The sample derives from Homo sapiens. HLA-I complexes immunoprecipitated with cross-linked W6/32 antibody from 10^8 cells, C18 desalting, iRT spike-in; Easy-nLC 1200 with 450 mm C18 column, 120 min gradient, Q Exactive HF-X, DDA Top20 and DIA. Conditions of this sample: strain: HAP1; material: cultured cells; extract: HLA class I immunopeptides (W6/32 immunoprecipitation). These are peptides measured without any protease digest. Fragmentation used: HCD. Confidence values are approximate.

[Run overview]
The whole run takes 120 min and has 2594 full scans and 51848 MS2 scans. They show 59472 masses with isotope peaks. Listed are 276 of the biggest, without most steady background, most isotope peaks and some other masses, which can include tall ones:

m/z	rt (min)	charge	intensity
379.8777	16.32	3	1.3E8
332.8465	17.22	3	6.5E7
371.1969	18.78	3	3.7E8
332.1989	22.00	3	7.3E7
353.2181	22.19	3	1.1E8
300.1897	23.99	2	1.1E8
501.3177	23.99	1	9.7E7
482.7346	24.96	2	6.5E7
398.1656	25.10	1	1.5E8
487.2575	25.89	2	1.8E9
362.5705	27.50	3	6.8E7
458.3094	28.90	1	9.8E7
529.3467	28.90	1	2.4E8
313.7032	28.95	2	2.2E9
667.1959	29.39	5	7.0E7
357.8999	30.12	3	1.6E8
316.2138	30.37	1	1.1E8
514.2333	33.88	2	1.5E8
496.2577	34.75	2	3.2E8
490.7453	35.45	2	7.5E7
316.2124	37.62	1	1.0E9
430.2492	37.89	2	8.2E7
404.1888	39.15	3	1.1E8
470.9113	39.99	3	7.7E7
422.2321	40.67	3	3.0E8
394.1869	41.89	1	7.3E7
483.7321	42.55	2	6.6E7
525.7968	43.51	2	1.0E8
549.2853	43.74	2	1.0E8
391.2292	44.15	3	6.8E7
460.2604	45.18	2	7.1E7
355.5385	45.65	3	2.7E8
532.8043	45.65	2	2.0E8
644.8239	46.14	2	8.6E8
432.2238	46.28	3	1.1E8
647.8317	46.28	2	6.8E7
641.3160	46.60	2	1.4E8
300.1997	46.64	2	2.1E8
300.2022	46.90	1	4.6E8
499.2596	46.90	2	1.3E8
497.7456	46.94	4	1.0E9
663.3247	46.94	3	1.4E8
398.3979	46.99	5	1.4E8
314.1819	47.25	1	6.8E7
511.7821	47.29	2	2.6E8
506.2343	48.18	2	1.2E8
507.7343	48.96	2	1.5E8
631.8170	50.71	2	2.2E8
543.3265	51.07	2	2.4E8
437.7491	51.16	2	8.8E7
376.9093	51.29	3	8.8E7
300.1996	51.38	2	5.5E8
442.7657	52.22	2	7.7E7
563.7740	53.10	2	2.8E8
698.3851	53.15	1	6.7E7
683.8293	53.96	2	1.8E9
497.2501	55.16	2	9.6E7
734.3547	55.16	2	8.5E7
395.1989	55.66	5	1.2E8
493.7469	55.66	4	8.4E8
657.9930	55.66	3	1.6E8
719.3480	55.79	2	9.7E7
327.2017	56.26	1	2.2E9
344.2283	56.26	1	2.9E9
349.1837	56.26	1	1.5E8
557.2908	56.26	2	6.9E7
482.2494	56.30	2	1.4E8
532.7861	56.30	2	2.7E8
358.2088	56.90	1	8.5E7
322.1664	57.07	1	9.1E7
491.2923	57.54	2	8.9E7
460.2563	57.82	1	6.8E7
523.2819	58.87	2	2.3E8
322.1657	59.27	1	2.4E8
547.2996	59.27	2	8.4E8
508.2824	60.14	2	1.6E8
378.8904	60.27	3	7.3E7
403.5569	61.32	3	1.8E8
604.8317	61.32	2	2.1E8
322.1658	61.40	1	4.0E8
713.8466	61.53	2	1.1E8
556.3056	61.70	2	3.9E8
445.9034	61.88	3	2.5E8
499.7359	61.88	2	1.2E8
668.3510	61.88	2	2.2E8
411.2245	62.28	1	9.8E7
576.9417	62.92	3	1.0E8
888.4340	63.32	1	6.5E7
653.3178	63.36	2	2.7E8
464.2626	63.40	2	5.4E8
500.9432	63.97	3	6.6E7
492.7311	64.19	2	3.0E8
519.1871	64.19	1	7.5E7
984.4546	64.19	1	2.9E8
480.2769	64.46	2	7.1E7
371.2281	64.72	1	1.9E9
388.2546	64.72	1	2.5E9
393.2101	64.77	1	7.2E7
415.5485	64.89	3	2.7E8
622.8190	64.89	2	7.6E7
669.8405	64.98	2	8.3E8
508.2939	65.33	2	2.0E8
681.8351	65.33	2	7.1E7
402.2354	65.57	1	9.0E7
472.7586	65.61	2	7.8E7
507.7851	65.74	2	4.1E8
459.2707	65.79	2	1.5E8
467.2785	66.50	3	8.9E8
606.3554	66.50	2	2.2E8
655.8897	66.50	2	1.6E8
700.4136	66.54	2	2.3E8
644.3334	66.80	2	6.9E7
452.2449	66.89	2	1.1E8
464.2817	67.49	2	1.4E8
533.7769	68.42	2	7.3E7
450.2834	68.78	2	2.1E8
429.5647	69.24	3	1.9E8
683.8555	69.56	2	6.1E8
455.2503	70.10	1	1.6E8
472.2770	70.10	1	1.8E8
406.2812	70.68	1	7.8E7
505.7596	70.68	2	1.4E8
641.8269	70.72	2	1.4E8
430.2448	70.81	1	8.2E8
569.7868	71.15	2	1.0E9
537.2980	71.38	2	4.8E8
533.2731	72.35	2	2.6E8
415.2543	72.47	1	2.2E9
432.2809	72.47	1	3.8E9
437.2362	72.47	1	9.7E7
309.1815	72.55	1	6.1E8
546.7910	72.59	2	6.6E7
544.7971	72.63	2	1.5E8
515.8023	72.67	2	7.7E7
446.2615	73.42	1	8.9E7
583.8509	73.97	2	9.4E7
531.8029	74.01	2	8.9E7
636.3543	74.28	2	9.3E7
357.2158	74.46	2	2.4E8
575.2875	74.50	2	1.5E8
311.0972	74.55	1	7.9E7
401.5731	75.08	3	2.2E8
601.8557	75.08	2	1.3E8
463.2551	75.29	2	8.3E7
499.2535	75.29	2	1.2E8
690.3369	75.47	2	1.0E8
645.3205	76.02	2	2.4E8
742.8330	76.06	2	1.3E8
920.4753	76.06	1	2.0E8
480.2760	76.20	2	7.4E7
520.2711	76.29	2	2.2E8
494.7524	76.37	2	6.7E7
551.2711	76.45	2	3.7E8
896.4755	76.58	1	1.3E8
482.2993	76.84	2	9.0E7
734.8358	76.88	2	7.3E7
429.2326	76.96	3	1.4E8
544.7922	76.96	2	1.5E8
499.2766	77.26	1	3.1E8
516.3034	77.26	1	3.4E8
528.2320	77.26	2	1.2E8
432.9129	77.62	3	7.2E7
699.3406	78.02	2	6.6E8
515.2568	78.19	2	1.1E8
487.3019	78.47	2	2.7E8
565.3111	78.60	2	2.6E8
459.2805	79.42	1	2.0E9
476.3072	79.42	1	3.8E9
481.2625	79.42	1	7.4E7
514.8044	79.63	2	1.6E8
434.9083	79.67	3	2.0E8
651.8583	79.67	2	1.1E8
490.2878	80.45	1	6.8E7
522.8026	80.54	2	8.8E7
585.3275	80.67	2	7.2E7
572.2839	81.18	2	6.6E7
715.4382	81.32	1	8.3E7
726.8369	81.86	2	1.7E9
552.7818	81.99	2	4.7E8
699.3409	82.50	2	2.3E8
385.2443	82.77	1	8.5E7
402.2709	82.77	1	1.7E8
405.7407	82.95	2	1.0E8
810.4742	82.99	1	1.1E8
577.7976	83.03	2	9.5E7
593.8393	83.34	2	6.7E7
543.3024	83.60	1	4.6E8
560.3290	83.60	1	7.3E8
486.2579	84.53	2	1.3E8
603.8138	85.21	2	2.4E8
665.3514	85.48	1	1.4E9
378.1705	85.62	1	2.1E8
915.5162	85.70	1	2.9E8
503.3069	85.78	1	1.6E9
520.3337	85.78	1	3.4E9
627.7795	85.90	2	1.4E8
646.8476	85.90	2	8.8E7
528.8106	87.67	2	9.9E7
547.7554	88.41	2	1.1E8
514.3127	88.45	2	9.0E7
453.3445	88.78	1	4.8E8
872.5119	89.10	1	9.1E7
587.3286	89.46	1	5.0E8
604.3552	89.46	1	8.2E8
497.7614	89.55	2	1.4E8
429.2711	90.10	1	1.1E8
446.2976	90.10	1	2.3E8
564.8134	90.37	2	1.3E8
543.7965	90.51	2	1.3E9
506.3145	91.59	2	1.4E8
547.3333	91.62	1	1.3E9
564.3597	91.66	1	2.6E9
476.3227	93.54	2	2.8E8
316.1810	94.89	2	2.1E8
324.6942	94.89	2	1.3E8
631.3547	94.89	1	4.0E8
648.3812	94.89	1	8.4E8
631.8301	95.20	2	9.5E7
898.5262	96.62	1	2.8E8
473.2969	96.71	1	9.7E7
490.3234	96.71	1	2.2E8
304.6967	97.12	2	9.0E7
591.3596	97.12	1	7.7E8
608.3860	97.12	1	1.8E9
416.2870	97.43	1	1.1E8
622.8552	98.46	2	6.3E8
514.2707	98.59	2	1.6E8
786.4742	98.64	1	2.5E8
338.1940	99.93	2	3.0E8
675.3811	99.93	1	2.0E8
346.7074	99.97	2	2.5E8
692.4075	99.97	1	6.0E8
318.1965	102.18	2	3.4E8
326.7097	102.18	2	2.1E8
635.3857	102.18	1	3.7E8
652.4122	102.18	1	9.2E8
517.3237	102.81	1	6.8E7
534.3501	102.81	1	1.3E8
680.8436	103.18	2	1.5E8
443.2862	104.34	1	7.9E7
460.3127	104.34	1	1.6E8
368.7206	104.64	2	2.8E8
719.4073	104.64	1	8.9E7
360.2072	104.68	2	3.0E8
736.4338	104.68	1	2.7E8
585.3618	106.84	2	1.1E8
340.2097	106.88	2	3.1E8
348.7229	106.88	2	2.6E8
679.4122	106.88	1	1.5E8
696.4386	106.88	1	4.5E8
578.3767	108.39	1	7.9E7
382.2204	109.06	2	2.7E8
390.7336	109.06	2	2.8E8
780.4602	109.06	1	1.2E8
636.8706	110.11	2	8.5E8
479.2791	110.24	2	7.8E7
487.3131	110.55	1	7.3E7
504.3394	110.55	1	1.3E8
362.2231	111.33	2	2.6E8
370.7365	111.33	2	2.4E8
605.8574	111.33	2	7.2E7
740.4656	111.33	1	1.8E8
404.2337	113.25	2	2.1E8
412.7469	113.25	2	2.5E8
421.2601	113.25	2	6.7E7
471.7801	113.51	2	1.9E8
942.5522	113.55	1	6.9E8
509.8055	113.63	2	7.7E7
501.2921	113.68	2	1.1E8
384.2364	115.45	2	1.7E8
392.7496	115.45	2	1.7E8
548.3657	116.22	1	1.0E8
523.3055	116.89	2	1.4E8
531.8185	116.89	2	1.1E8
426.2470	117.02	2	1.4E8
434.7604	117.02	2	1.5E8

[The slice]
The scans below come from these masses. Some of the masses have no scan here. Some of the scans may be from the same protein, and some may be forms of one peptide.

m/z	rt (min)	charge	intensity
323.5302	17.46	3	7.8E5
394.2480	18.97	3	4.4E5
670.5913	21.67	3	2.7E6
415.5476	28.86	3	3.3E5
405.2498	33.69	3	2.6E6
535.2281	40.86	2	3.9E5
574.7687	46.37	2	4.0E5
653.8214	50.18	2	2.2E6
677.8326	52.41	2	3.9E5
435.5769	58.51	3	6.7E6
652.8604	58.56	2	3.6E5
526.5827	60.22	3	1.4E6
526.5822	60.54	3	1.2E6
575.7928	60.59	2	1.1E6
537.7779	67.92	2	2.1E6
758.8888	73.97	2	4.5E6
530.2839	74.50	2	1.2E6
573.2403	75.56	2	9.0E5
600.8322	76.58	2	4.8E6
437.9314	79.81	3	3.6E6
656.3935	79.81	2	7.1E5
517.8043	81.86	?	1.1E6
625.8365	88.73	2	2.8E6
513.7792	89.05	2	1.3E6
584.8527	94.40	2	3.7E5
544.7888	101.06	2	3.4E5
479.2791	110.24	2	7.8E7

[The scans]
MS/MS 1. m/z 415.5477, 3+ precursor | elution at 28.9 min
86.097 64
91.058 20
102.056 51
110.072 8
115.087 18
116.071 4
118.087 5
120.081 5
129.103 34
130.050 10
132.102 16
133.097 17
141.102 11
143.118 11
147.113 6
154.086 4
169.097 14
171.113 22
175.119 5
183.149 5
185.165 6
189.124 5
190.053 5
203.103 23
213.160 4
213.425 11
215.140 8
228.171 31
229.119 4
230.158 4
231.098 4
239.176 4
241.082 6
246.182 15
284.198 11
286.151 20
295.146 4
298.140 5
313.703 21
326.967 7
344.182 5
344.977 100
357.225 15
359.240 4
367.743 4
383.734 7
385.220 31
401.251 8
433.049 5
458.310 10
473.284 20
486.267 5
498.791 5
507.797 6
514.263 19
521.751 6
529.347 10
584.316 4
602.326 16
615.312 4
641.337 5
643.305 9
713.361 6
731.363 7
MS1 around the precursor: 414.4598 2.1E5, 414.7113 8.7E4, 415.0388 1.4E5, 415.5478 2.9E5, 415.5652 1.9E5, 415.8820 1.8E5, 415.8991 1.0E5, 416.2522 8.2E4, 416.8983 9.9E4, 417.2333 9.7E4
Proposed sequence: REVEEENRAL (prob. 0.99)
Fragment ions: 86.097 is imm(L/I), 102.056 is imm(E), 385.220 is b3, 473.284 is y4, 286.151 is b2, 514.263 is b4, 132.102 is y1, 602.326 is y5, 357.225 is a3, 643.305 is b5, 731.363 is y6, 521.751 is b8++, 713.361 is y6-H2O, 486.267 is a4, 584.316 is y5-H2O, 359.240 is y3, 615.312 is a5

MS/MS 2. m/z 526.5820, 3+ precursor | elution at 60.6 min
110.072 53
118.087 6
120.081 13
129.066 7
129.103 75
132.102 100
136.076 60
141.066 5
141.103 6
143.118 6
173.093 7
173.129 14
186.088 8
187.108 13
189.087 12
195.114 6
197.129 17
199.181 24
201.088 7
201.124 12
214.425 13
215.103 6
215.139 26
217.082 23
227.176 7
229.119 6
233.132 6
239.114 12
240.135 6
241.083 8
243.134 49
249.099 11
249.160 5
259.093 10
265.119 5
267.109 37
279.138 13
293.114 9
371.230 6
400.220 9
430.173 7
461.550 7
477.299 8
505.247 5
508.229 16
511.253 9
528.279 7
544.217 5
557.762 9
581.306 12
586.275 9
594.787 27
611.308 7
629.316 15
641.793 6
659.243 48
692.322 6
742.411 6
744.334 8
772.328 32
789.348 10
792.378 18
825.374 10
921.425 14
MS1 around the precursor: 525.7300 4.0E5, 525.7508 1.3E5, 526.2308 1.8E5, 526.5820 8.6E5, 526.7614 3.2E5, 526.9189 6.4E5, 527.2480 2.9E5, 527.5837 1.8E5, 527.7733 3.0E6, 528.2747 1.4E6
Proposed sequence: HEYNDIKDVGQM(ox)L (prob. 0.99)
Fragment ions: 132.102 is y1, 136.076 is imm(Y), 110.072 is imm(H), 659.243 is b5, 267.109 is b2, 772.328 is b6, 215.139 is y2-CH4SO, 508.229 is b8++, 279.138 is y2, 187.108 is internal-DV-CO, 201.124 is internal-DI-CO, 239.114 is a2, 249.099 is b2-H2O, 586.275 is b10++, 400.220 is y4-CH4SO, 557.762 is b9++, 293.114 is internal-EY, 186.088 is internal-GQ, 744.334 is a6, 430.173 is b3, 641.793 is b11-NH3++, 215.103 is internal-DV, 742.411 is y7-CH4SO, 229.119 is internal-DI, 505.247 is prec-CH4SO+++, 265.119 is internal-EY-CO, 544.217 is b4

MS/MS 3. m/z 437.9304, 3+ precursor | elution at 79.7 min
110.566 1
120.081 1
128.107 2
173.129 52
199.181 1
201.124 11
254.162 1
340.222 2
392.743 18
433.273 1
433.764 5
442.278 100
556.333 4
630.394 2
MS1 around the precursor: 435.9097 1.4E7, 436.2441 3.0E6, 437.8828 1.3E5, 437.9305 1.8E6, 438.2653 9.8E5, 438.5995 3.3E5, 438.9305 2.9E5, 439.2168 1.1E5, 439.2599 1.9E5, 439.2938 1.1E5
Proposed sequence: SLLDPRVGIRSV (prob. 0.90)
Fragment ions: 442.278 is y8++, 173.129 is a2, 201.124 is b2, 433.764 is y8-NH3++, 556.333 is y10++, 630.394 is y6, 254.162 is internal-PR, 433.273 is y8-H2O++

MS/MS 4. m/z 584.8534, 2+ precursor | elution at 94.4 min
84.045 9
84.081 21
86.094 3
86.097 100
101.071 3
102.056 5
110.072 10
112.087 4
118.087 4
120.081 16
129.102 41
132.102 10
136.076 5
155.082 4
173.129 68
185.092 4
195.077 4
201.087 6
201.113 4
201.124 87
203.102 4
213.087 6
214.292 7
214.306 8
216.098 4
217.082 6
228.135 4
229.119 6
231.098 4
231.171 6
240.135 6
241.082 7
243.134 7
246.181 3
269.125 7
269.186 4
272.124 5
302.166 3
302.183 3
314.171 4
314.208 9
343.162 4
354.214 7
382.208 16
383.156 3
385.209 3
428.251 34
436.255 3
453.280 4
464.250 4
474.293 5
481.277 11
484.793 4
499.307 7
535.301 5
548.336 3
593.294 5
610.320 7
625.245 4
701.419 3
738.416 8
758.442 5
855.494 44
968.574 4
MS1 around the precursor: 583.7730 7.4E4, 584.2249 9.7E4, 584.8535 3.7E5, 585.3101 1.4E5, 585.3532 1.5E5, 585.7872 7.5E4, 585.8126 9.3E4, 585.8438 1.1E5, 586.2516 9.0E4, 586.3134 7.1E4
Proposed sequence: SLLPGNLVEKV (prob. 0.98)
Fragment ions: 86.097 is imm(L/I), 201.124 is b2, 173.129 is a2, 855.494 is y8, 428.251 is y8++, 84.081 is imm(K-NH3), 382.208 is internal-LPGN, 481.277 is internal-PGNLV, 84.045 is imm(E-H2O), 314.208 is b3, 610.320 is internal-PGNLVE, 269.125 is internal-PGN, 229.119 is internal-VE, 474.293 is y4, 102.056 is imm(E), 758.442 is y7, 484.793 is y9++, 968.574 is y9, 118.087 is y1, 155.082 is internal-PG, 228.135 is internal-NL, 701.419 is y6, 246.181 is y2

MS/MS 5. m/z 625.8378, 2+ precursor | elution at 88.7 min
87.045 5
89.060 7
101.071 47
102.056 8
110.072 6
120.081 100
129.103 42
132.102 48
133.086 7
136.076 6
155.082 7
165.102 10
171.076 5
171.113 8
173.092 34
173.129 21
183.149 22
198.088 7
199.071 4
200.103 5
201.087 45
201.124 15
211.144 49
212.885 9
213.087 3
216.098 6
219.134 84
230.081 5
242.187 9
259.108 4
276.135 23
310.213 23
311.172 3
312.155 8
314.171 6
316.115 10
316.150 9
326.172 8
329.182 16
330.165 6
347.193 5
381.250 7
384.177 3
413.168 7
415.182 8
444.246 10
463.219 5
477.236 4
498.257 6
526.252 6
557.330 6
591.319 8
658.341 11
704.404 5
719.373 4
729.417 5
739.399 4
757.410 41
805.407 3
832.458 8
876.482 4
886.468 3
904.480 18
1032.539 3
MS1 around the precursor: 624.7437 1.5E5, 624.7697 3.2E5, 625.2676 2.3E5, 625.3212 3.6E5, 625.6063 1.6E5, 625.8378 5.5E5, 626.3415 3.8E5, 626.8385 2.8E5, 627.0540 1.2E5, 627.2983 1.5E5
Proposed sequence: AELKTDVFQSL (prob. 0.99)
Fragment ions: 120.081 is imm(F), 219.134 is y2, 132.102 is y1, 101.071 is imm(Q), 201.087 is b2, 757.410 is b7, 173.092 is a2, 276.135 is internal-FQ, 904.480 is b8, 329.182 is y3-H2O, 201.124 is y2-H2O, 658.341 is b6, 444.246 is internal-KTDV, 242.187 is internal-LK, 316.150 is internal-TDV, 102.056 is imm(E), 198.088 is internal-QS-H2O, 314.171 is b3, 216.098 is internal-QS, 330.165 is y3-NH3, 347.193 is y3, 463.219 is internal-TDVF, 729.417 is a7, 739.399 is b7-H2O, 876.482 is a8, 477.236 is y4-NH3, 1032.539 is b9, 886.468 is b8-H2O

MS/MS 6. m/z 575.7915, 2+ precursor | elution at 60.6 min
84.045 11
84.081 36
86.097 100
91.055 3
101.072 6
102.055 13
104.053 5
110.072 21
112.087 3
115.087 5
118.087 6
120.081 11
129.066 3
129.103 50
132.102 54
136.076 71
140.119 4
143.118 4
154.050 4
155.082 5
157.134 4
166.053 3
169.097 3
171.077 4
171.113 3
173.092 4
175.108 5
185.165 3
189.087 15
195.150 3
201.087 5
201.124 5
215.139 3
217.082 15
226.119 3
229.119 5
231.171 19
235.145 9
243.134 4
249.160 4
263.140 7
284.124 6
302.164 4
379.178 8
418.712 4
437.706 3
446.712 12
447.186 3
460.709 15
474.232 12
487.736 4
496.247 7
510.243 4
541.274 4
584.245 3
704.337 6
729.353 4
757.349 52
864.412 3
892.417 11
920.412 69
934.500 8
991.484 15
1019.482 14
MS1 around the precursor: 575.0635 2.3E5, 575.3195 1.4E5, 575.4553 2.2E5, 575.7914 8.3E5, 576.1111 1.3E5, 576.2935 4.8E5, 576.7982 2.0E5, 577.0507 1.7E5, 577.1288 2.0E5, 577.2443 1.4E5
Proposed sequence: SETRPGEYVL (prob. 0.99)
Fragment ions: 86.097 is imm(L/I), 136.076 is imm(Y), 920.412 is b8, 132.102 is y1, 757.349 is b7, 231.171 is y2, 991.484 is a9, 460.709 is b8++, 189.087 is a2, 217.082 is b2, 1019.482 is b9, 102.055 is imm(E), 474.232 is b4, 84.045 is imm(E-H2O), 892.417 is a8, 235.145 is internal-YV-CO, 934.500 is y8, 379.178 is b7++, 263.140 is internal-YV, 284.124 is internal-PGE, 155.082 is internal-PG, 510.243 is b9++, 729.353 is a7, 447.186 is internal-PGEY, 112.087 is imm(R-NH3)

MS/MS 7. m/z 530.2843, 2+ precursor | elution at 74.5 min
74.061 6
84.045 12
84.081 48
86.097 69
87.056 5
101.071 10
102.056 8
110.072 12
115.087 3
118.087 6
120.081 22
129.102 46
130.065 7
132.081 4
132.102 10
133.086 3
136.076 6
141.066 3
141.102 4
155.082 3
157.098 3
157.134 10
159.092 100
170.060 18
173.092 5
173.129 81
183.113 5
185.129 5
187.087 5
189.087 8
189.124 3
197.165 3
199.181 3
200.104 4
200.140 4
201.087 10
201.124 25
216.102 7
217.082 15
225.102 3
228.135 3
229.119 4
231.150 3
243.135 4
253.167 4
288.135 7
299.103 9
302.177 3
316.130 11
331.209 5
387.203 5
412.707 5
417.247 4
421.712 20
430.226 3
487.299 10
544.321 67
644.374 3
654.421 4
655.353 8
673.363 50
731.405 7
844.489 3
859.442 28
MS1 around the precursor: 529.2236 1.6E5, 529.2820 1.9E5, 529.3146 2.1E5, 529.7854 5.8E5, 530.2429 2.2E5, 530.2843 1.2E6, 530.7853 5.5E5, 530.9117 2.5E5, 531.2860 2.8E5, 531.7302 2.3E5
Proposed sequence: SLWEGGVRGV (prob. 0.99)
Fragment ions: 159.092 is imm(W), 173.129 is a2, 86.097 is imm(L/I), 544.321 is y6, 673.363 is y7, 859.442 is y8, 201.124 is b2, 421.712 is y8-NH3++, 84.045 is imm(E-H2O), 316.130 is internal-WE, 487.299 is y5, 102.056 is imm(E), 655.353 is y7-H2O, 288.135 is internal-WE-CO, 118.087 is y1, 387.203 is b3, 183.113 is b2-H2O, 331.209 is y3, 157.098 is y2-H2O, 430.226 is y8++

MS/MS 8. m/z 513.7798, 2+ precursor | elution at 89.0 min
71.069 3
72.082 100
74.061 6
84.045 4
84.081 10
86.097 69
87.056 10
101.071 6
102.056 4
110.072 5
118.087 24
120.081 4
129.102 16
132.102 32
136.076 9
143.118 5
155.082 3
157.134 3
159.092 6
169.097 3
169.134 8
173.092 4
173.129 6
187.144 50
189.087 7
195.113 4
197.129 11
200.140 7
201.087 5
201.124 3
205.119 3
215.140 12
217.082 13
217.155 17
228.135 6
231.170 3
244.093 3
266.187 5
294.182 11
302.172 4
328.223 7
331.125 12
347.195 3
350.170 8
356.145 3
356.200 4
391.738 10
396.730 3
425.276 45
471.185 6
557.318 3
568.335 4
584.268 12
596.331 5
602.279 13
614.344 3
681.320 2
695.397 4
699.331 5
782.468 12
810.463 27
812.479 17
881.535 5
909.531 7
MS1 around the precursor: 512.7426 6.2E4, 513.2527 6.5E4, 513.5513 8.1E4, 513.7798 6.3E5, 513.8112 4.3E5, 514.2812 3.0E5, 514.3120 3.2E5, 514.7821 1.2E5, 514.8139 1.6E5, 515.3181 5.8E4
Proposed sequence: SENISAPPVL (prob. 0.99)
Fragment ions: 72.082 is imm(V), 86.097 is imm(L/I), 425.276 is y4, 132.102 is y1, 217.082 is b2, 602.279 is b6, 584.268 is b6-H2O, 331.125 is b3, 197.129 is internal-PV, 294.182 is internal-PPV, 87.056 is imm(N), 169.134 is internal-PV-CO, 200.140 is internal-NI-CO, 189.087 is a2, 328.223 is y3, 173.129 is internal-IS-CO, 228.135 is internal-NI, 699.331 is b7, 84.045 is imm(E-H2O), 195.113 is internal-PP, 102.056 is imm(E), 201.124 is internal-IS, 244.093 is internal-EN, 231.170 is y2, 169.097 is internal-AP, 681.320 is b7-H2O

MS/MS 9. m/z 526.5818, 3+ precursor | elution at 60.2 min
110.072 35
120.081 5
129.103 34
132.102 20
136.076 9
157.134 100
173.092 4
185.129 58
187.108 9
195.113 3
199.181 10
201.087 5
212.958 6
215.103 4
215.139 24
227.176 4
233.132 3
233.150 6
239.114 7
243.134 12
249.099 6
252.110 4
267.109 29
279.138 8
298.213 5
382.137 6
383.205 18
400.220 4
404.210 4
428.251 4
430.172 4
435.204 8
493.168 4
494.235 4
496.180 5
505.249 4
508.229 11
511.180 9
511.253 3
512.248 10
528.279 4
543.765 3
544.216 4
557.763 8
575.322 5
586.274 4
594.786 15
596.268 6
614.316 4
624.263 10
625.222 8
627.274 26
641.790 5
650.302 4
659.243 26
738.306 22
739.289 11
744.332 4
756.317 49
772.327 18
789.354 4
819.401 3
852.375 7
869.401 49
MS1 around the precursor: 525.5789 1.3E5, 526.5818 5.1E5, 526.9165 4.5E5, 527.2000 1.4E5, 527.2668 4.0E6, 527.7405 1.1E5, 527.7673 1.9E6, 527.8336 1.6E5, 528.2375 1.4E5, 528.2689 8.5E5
Same precursor as scan 2 and at about the same time. Shared peaks include that scan's b4, b5, b6, b8++, b9++, b10++, y1 and y2.
Proposed sequence: HEYNDIKDVGQM(ox)L (prob. 0.99)
Fragment ions: 110.072 is imm(H), 267.109 is b2, 659.243 is b5, 215.139 is y2-CH4SO, 132.102 is y1, 772.327 is b6, 508.229 is b8++, 136.076 is imm(Y), 279.138 is y2, 557.763 is b9++, 239.114 is a2, 249.099 is b2-H2O, 641.790 is b11-NH3++, 505.249 is prec-CH4SO+++, 650.302 is b11++, 544.216 is b4, 744.332 is a6, 400.220 is y4-CH4SO, 586.274 is b10++, 614.316 is y6-CH4SO, 430.172 is b3
Apparently also in the isolation window: ALIEDEHNL/2 at m/z 527.27, with 185.129 is b2, 298.213 is b3, 383.205 is y3, 512.248 is y4, 627.274 is y5, 756.317 is y6, 869.401 is y7

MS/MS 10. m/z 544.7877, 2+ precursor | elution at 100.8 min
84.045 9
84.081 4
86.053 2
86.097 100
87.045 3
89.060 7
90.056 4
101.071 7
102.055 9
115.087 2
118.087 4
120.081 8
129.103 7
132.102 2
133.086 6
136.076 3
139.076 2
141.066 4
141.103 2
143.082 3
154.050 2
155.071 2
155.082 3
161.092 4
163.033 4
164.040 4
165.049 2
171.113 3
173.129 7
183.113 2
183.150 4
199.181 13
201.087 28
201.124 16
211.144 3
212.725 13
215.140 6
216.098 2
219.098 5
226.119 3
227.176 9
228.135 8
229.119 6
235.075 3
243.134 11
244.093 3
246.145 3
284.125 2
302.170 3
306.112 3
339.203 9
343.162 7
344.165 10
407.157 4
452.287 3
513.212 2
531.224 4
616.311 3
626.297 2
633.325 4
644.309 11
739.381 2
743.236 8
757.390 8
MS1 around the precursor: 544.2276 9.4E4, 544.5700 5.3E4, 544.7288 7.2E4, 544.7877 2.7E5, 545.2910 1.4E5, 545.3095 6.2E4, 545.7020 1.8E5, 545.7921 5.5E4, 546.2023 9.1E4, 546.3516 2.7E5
Proposed sequence: SM(ox)APGALLLEA (prob. 0.98)
Fragment ions: 86.097 is imm(L/I), 201.087 is y2-H2O, 644.309 is b7, 102.055 is imm(E), 339.203 is internal-PGAL, 84.045 is imm(E-H2O), 757.390 is b8, 219.098 is y2, 531.224 is b6, 90.056 is y1, 452.287 is internal-PGALL, 226.119 is internal-APG, 616.311 is a7, 235.075 is b2, 306.112 is b3, 513.212 is b6-H2O, 739.381 is b8-H2O, 626.297 is b7-H2O

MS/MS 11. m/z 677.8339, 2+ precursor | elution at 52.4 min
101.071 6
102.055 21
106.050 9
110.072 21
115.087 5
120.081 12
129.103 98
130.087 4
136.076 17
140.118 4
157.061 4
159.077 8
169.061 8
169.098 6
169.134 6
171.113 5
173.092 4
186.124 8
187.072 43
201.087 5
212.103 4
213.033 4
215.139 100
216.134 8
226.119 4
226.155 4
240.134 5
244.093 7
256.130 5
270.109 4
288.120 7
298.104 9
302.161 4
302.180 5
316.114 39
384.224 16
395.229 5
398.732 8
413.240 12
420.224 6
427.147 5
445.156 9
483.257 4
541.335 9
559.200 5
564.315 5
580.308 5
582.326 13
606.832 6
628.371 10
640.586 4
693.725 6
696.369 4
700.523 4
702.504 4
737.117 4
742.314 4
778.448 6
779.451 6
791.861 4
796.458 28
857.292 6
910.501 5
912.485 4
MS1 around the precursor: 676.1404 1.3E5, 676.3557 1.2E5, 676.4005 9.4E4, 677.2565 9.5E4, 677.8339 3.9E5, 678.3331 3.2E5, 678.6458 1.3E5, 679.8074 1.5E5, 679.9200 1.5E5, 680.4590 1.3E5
Proposed sequence: (ac)-SGEENPASKPTPV (prob. 0.99)
Fragment ions: 215.139 is y2, 187.072 is b2, 316.114 is b3, 796.458 is y8, 102.055 is a1, 384.224 is internal-PASK, 582.326 is internal-PASKPT, 413.240 is y4, 628.371 is y6, 298.104 is b3-H2O, 445.156 is b4, 541.335 is y5, 216.134 is internal-SK, 159.077 is a2, 398.732 is y8++, 169.061 is b2-H2O, 244.093 is internal-EN, 288.120 is a3, 778.448 is y8-H2O, 169.098 is internal-PA, 910.501 is y9, 427.147 is b4-H2O, 559.200 is b5, 256.130 is internal-PAS, 395.229 is y4-H2O, 226.155 is internal-KP, 212.103 is internal-NP

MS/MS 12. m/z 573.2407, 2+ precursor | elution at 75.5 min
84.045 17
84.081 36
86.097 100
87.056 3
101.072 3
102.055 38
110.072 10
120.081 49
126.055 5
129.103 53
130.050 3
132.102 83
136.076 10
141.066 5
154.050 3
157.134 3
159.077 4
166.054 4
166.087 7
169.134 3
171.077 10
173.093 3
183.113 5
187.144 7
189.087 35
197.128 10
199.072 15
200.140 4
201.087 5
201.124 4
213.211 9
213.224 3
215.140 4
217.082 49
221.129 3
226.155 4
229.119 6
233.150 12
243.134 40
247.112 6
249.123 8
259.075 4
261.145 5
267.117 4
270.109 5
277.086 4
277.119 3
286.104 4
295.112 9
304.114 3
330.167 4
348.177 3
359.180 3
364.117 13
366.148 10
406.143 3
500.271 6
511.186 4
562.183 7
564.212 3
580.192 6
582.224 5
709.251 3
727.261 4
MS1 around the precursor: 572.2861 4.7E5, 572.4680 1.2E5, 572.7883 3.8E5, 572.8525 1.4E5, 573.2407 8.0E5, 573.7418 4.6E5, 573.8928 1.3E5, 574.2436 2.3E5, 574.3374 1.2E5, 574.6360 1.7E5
Proposed sequence: SESEM(ox)FASEL (prob. 0.99)
Fragment ions: 86.097 is imm(L/I), 132.102 is y1, 217.082 is b2, 120.081 is imm(F), 243.134 is y2-H2O, 102.055 is imm(E), 189.087 is a2, 84.045 is imm(E-H2O), 199.072 is b2-H2O, 364.117 is internal-SEM(ox), 366.148 is internal-M(ox)FA, 295.112 is internal-M(ox)F, 562.183 is b5-H2O, 580.192 is b5, 141.066 is internal-AS-H2O, 261.145 is y2, 286.104 is b3-H2O, 727.261 is b6, 159.077 is internal-AS, 330.167 is y3-H2O, 259.075 is internal-EM(ox)-H2O, 267.117 is internal-M(ox)F-CO, 277.086 is internal-EM(ox), 511.186 is internal-SEM(ox)F, 304.114 is b3, 348.177 is y3, 709.251 is b6-H2O

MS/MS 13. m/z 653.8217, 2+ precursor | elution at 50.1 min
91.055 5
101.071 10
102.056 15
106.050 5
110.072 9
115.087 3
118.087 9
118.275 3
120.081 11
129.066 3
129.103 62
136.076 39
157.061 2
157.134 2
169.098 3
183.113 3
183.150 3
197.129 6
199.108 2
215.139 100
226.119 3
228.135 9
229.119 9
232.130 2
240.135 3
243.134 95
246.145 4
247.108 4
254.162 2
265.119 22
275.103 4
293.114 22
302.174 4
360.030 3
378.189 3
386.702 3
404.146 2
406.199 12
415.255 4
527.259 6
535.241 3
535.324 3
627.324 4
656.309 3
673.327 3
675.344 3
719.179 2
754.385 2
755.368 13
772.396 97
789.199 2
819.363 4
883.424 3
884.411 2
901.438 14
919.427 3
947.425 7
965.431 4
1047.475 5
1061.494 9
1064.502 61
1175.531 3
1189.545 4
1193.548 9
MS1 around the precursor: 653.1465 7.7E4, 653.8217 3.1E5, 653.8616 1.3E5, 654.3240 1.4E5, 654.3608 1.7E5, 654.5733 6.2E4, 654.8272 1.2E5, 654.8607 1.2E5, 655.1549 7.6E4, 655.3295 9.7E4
Proposed sequence: LEYEPRSGEQV (prob. 0.99)
Fragment ions: 215.139 is a2, 772.396 is y7, 243.134 is b2, 1064.502 is y9, 136.076 is imm(Y), 265.119 is internal-EY-CO, 293.114 is internal-EY, 102.056 is imm(E), 901.438 is y8, 755.368 is y7-NH3, 406.199 is b3, 101.071 is imm(Q), 118.087 is y1, 1061.494 is b9, 229.119 is y2-NH3, 1193.548 is y10, 228.135 is y2-H2O, 527.259 is internal-PRSGE, 1047.475 is y9-NH3, 275.103 is internal-EY-H2O, 1189.545 is b10, 246.145 is y2, 378.189 is y7-NH3++, 1175.531 is y10-H2O, 386.702 is y7++, 675.344 is y6, 535.241 is b4, 883.424 is y8-H2O, 884.411 is y8-NH3, 754.385 is y7-H2O, 254.162 is internal-PR

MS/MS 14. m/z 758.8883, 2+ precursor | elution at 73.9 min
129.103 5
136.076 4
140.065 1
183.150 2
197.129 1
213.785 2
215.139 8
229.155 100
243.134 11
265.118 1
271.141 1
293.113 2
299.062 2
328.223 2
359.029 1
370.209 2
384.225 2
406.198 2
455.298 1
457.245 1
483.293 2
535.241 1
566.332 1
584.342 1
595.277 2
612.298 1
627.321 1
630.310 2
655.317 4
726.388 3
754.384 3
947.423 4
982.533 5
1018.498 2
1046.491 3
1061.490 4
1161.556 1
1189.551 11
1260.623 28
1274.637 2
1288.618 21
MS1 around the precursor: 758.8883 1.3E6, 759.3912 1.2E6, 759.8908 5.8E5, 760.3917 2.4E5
Against scan 13, the neutral mass is about 210.13 Da heavier. Shared peaks include scan 13's b2, b3, b4, b9 and b10. Moved by the same mass: scan 13's y1 to 328.223 (y3 here), y7 to 982.533 (y9 here), y9 to 1274.637 (y11 here).
Proposed sequence: LEYEPRSGEQVPL (prob. 0.99)
Fragment ions: 229.155 is y2, 1260.623 is a11, 1288.618 is b11, 243.134 is b2, 1189.551 is b10, 215.139 is a2, 982.533 is y9, 136.076 is imm(Y), 655.317 is internal-PRSGEQ, 1061.490 is b9, 293.113 is internal-EY, 406.198 is b3, 1274.637 is y11, 328.223 is y3, 595.277 is b10++, 197.129 is internal-VP, 535.241 is b4, 1161.556 is a10, 265.118 is internal-EY-CO

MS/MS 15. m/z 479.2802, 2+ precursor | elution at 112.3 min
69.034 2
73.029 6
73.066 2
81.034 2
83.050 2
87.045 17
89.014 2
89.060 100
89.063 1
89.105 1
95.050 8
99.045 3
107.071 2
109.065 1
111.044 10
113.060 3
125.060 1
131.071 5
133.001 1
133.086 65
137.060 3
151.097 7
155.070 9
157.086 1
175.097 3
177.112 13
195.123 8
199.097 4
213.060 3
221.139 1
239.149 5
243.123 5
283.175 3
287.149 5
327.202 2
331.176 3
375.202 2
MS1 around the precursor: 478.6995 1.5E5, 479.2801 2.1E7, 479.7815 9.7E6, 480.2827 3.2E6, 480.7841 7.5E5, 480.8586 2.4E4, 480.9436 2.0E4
Proposed sequence: unidentified

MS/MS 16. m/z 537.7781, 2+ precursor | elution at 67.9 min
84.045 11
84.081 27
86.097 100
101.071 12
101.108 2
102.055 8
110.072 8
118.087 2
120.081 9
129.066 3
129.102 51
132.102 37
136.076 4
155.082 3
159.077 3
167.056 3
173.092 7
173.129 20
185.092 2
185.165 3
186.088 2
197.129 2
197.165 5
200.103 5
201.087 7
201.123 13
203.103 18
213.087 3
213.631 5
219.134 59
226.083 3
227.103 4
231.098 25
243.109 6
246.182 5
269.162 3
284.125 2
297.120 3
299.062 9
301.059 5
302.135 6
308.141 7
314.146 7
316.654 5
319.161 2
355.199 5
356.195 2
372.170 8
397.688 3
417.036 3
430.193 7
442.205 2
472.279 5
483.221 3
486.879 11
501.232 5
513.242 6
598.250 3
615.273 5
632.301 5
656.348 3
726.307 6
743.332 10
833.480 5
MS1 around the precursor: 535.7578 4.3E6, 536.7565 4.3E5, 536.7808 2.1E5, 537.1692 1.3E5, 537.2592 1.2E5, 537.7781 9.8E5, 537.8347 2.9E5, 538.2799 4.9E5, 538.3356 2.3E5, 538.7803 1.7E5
Proposed sequence: TEAQANQISL (prob. 0.99)
Fragment ions: 86.097 is imm(L/I), 219.134 is y2, 132.102 is y1, 231.098 is b2, 203.103 is a2, 201.123 is y2-H2O, 101.071 is imm(Q), 84.045 is imm(E-H2O), 743.332 is b7, 102.055 is imm(E), 430.193 is b4, 173.092 is internal-EA-CO, 314.146 is internal-QAN, 201.087 is internal-EA, 243.109 is internal-NQ, 302.135 is b3, 726.307 is b7-NH3, 501.232 is b5, 200.103 is internal-AQ, 615.273 is b6, 483.221 is b5-H2O, 598.250 is b6-NH3, 213.087 is b2-H2O, 186.088 is internal-AN, 356.195 is internal-NQI, 442.205 is internal-QANQ, 284.125 is b3-H2O

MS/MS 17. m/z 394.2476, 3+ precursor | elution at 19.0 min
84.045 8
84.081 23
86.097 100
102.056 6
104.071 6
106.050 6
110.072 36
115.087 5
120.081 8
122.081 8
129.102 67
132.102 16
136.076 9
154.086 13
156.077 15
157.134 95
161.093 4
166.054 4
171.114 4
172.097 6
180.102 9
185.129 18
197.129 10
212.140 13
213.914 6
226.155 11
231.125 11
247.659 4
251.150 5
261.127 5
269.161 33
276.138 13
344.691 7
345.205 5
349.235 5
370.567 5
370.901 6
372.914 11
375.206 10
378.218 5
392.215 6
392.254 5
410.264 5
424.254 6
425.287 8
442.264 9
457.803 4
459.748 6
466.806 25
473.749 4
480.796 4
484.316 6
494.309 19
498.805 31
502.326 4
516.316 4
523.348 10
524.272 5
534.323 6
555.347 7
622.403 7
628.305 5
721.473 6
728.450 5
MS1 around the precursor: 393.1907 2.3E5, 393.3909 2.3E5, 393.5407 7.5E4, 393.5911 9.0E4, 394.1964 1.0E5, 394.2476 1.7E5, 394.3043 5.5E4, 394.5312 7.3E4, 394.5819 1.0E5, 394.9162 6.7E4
Proposed sequence: ALM(ox)KVKPKHL (prob. 0.99)
Fragment ions: 86.097 is imm(L/I), 157.134 is a2, 110.072 is imm(H), 269.161 is y2, 498.805 is y8++, 466.806 is y8-CH4SO++, 84.081 is imm(K-NH3), 494.309 is y4, 185.129 is b2, 132.102 is y1, 276.138 is internal-M(ox)K, 372.914 is prec-CH4SO+++, 226.155 is internal-KP, 523.348 is y9-CH4SO++, 375.206 is internal-M(ox)KV, 425.287 is y7++, 555.347 is y9++, 622.403 is y5, 370.901 is y9+++ isotope, 721.473 is y6, 370.567 is y9+++, 261.127 is internal-LM(ox), 251.150 is y2-H2O, 516.316 is b9-H2O++, 247.659 is y4++

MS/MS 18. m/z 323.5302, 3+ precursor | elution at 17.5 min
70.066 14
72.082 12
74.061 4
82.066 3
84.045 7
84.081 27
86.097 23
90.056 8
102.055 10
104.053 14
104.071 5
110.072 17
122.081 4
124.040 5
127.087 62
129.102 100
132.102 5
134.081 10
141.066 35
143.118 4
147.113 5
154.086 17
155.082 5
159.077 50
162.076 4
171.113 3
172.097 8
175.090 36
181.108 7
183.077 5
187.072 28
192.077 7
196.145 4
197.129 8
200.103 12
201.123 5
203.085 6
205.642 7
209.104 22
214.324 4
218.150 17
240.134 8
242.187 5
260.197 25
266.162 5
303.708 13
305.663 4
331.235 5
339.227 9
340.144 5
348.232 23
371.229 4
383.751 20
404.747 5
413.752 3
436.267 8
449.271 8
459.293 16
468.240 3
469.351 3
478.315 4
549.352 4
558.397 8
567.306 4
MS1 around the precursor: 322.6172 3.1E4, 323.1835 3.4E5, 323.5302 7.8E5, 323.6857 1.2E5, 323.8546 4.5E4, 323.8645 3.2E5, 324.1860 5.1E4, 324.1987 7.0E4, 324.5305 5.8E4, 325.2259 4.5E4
Proposed sequence: AMAHKVIKA (prob. 0.98)
Fragment ions: 175.090 is a2, 84.081 is imm(K-NH3), 86.097 is imm(L/I), 348.232 is y6++, 383.751 is y7++, 218.150 is y2, 110.072 is imm(H), 104.053 is imm(M), 72.082 is imm(V), 449.271 is y8++, 436.267 is internal-AHKV, 558.397 is y5, 90.056 is y1, 203.085 is b2, 340.144 is internal-MAH, 201.123 is y2-NH3, 331.235 is y3, 478.315 is internal-HKVI, 469.351 is internal-KVIK, 468.240 is internal-MAHK

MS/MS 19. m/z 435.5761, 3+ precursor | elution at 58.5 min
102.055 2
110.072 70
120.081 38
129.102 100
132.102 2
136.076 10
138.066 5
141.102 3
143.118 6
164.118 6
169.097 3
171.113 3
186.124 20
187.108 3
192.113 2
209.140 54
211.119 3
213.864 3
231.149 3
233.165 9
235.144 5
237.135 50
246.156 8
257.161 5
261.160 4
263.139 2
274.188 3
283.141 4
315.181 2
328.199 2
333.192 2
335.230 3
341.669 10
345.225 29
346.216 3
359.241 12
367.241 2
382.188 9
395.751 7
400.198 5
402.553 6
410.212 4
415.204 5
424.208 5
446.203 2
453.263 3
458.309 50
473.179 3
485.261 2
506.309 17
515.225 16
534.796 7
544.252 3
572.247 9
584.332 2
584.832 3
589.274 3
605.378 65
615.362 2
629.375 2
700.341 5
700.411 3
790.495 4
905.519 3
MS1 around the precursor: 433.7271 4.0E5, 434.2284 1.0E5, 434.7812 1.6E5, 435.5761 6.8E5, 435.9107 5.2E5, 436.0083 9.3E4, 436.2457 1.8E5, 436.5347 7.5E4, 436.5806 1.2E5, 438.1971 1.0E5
Proposed sequence: HVYDGKFLARV (prob. 0.99)
Fragment ions: 110.072 is imm(H), 605.378 is y5, 209.140 is a2, 237.135 is b2, 458.309 is y4, 120.081 is imm(F), 345.225 is y3, 186.124 is internal-GK, 515.225 is b4, 136.076 is imm(Y), 341.669 is b6-H2O++, 233.165 is internal-FL-CO, 572.247 is b5, 382.188 is b3-H2O, 534.796 is y9++, 395.751 is y7++, 400.198 is b3, 415.204 is b7-H2O++, 424.208 is b7++, 235.144 is internal-VY-CO, 257.161 is y2-NH3, 700.341 is b6, 261.160 is internal-FL, 790.495 is y7, 905.519 is y8, 453.263 is y8++, 544.252 is a5, 274.188 is y2, 584.832 is y10++ isotope, 584.332 is y10++, 333.192 is internal-GKF, 328.199 is y3-NH3, 367.241 is y6++, 263.139 is internal-VY

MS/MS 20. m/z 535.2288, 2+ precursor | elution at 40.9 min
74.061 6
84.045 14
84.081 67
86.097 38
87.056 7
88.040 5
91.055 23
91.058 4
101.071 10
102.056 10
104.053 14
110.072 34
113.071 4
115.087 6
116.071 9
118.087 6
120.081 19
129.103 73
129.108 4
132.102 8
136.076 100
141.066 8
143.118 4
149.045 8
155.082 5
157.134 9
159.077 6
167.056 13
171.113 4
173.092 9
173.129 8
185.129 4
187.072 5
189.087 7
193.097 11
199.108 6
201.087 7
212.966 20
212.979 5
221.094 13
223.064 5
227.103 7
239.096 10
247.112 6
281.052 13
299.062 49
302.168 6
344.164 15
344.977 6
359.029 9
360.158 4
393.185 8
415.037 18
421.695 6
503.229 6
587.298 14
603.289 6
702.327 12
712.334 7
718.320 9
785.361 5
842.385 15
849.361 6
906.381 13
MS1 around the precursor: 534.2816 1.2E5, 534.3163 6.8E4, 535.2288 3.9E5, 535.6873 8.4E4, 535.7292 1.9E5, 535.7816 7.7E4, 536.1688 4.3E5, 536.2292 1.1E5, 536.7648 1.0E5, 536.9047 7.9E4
Proposed sequence: YGM(ox)DSRPPM (prob. 0.99)
Fragment ions: 136.076 is imm(Y), 842.385 is y8-CH4SO, 344.164 is y3, 587.298 is y5, 104.053 is imm(M), 221.094 is b2, 906.381 is y8, 702.327 is y6, 193.097 is a2, 247.112 is y2, 849.361 is y7, 503.229 is prec-CH4SO++, 88.040 is imm(D), 785.361 is y7-CH4SO

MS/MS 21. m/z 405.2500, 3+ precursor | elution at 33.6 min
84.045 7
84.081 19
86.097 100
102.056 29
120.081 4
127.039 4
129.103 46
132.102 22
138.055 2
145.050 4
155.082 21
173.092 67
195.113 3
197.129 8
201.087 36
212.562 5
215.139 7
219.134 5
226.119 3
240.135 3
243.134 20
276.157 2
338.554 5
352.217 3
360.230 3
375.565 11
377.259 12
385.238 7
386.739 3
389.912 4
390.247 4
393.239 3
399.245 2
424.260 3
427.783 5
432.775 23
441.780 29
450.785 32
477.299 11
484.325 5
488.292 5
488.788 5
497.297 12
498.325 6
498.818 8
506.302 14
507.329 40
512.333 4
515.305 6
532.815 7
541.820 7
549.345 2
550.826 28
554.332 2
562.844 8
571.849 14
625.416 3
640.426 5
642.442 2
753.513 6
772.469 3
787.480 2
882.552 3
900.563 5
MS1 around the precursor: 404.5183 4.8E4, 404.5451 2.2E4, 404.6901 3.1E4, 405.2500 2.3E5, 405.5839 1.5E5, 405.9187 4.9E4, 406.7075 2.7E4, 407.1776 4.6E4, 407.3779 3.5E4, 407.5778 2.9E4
Proposed sequence: AEIKRINKEL (prob. 0.99)
Fragment ions: 86.097 is imm(L/I), 173.092 is a2, 507.329 is y8++, 201.087 is b2, 450.785 is y7++, 441.780 is y7-H2O++, 102.056 is imm(E), 132.102 is y1, 243.134 is y2-H2O, 84.081 is imm(K-NH3), 571.849 is y9++, 477.299 is b8++, 498.818 is y8-NH3++, 562.844 is y9-H2O++, 84.045 is imm(E-H2O), 541.820 is b9++, 532.815 is b9-H2O++, 498.325 is y8-H2O++, 900.563 is y7, 338.554 is y8+++, 512.333 is internal-KRIN, 882.552 is y7-H2O, 386.739 is y6++, 772.469 is y6, 424.260 is b4-H2O, 399.245 is prec-H2O+++

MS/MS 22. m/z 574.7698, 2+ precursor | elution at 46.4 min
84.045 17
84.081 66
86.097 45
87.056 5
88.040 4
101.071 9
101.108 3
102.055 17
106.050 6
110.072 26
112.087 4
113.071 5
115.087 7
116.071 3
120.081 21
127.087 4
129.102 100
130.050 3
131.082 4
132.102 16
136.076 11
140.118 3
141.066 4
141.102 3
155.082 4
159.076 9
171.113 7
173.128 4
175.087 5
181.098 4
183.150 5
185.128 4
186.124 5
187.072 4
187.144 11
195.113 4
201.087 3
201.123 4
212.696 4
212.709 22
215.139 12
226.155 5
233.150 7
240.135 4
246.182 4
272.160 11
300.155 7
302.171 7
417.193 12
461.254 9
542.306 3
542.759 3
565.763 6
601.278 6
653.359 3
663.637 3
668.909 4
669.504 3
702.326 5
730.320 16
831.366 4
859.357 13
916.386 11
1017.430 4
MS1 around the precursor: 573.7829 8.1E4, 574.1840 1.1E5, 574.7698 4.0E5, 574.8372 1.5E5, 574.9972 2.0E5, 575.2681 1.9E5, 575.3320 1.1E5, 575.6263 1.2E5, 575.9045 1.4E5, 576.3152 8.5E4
Proposed sequence: REMPSEEGTL (prob. 0.99)
Fragment ions: 86.097 is imm(L/I), 102.055 is imm(E), 84.045 is imm(E-H2O), 132.102 is y1, 730.320 is b6, 859.357 is b7, 215.139 is y2-H2O, 417.193 is b3, 272.160 is y3-H2O, 916.386 is b8, 233.150 is y2, 565.763 is prec-H2O++, 601.278 is b5, 702.326 is a6, 831.366 is a7, 1017.430 is b9, 112.087 is imm(R-NH3)

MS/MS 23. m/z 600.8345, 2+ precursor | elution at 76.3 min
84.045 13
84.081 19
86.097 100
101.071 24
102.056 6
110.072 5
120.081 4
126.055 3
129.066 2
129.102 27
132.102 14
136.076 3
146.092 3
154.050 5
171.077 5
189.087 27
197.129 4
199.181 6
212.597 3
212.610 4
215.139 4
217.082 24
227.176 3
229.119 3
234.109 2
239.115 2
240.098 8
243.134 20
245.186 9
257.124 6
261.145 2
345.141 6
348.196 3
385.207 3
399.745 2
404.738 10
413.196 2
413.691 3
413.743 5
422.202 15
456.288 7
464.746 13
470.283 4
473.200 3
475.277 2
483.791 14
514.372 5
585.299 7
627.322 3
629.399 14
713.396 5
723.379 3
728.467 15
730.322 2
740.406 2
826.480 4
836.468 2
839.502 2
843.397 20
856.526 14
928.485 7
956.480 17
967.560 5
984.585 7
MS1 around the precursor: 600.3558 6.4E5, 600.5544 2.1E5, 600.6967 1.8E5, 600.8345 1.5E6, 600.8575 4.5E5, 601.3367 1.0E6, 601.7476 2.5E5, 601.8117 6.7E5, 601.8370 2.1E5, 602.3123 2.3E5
Proposed sequence: SEQQVDRIIL (prob. 0.99)
Fragment ions: 86.097 is imm(L/I), 189.087 is a2, 101.071 is imm(Q), 217.082 is b2, 843.397 is b7, 956.480 is b8, 422.202 is b7++, 728.467 is y6, 629.399 is y5, 132.102 is y1, 856.526 is y7, 483.791 is y8-H2O++, 84.045 is imm(E-H2O), 245.186 is y2, 984.585 is y8, 928.485 is a8, 345.141 is b3, 102.056 is imm(E), 257.124 is internal-QQ, 514.372 is y4, 967.560 is y8-NH3, 473.200 is b4, 227.176 is y2-H2O, 413.691 is b7-NH3++, 413.196 is b7-H2O++, 839.502 is y7-NH3

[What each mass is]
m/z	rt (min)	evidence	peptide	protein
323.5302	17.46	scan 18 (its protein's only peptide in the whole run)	AMAHKVIKA	EXO1 (rests on one peptide)
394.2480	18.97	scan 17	ALM(ox)KVKPKHL	CCNG2
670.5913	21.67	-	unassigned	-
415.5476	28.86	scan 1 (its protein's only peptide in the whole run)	REVEEENRAL	LARGE1 (rests on one peptide)
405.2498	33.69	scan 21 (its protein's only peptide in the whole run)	AEIKRINKEL	AP2A1 (or a close relative) (rests on one peptide)
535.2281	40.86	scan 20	YGM(ox)DSRPPM	MAP2K1
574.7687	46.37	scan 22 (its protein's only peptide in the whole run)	REMPSEEGTL	TRPM7 (rests on one peptide)
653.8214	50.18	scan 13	LEYEPRSGEQV	VPS16
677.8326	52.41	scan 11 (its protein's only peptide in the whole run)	(ac)-SGEENPASKPTPV	PAFAH1B3 (rests on one peptide)
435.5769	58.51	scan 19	HVYDGKFLARV	BCHE
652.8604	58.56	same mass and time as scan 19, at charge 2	HVYDGKFLARV	BCHE
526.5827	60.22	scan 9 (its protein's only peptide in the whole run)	HEYNDIKDVGQM(ox)L	SWI5 (rests on one peptide)
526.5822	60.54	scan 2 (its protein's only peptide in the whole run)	HEYNDIKDVGQM(ox)L	SWI5 (rests on one peptide)
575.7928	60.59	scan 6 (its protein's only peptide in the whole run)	SETRPGEYVL	SH2B2 (rests on one peptide)
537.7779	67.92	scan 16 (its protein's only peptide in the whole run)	TEAQANQISL	COMMD9 (rests on one peptide)
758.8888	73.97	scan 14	LEYEPRSGEQVPL	VPS16
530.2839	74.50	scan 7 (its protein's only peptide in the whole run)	SLWEGGVRGV	ARSB (rests on one peptide)
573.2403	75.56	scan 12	SESEM(ox)FASEL	TIPIN
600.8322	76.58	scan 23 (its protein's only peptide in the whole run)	SEQQVDRIIL	CARD19 (rests on one peptide)
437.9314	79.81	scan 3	SLLDPRVGIRSV	MAPKBP1
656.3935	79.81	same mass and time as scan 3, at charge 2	SLLDPRVGIRSV	MAPKBP1
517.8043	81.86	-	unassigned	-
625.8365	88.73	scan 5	AELKTDVFQSL	CYFIP2
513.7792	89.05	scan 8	SENISAPPVL	DMXL2
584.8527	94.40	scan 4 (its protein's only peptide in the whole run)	SLLPGNLVEKV	DNAJC16 (rests on one peptide)
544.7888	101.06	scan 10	SM(ox)APGALLLEA	VPS16
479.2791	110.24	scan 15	probably a PEG-type polymer or detergent, in a series 44.026 Da apart in neutral mass	-

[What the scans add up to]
- Scans 10, 13 and 14: 3 peptides of Vacuolar protein sorting-associated protein 16 homolog (VPS16, Q9H269). These scans cover residues 342-352 and 539-551 of its 839 residues.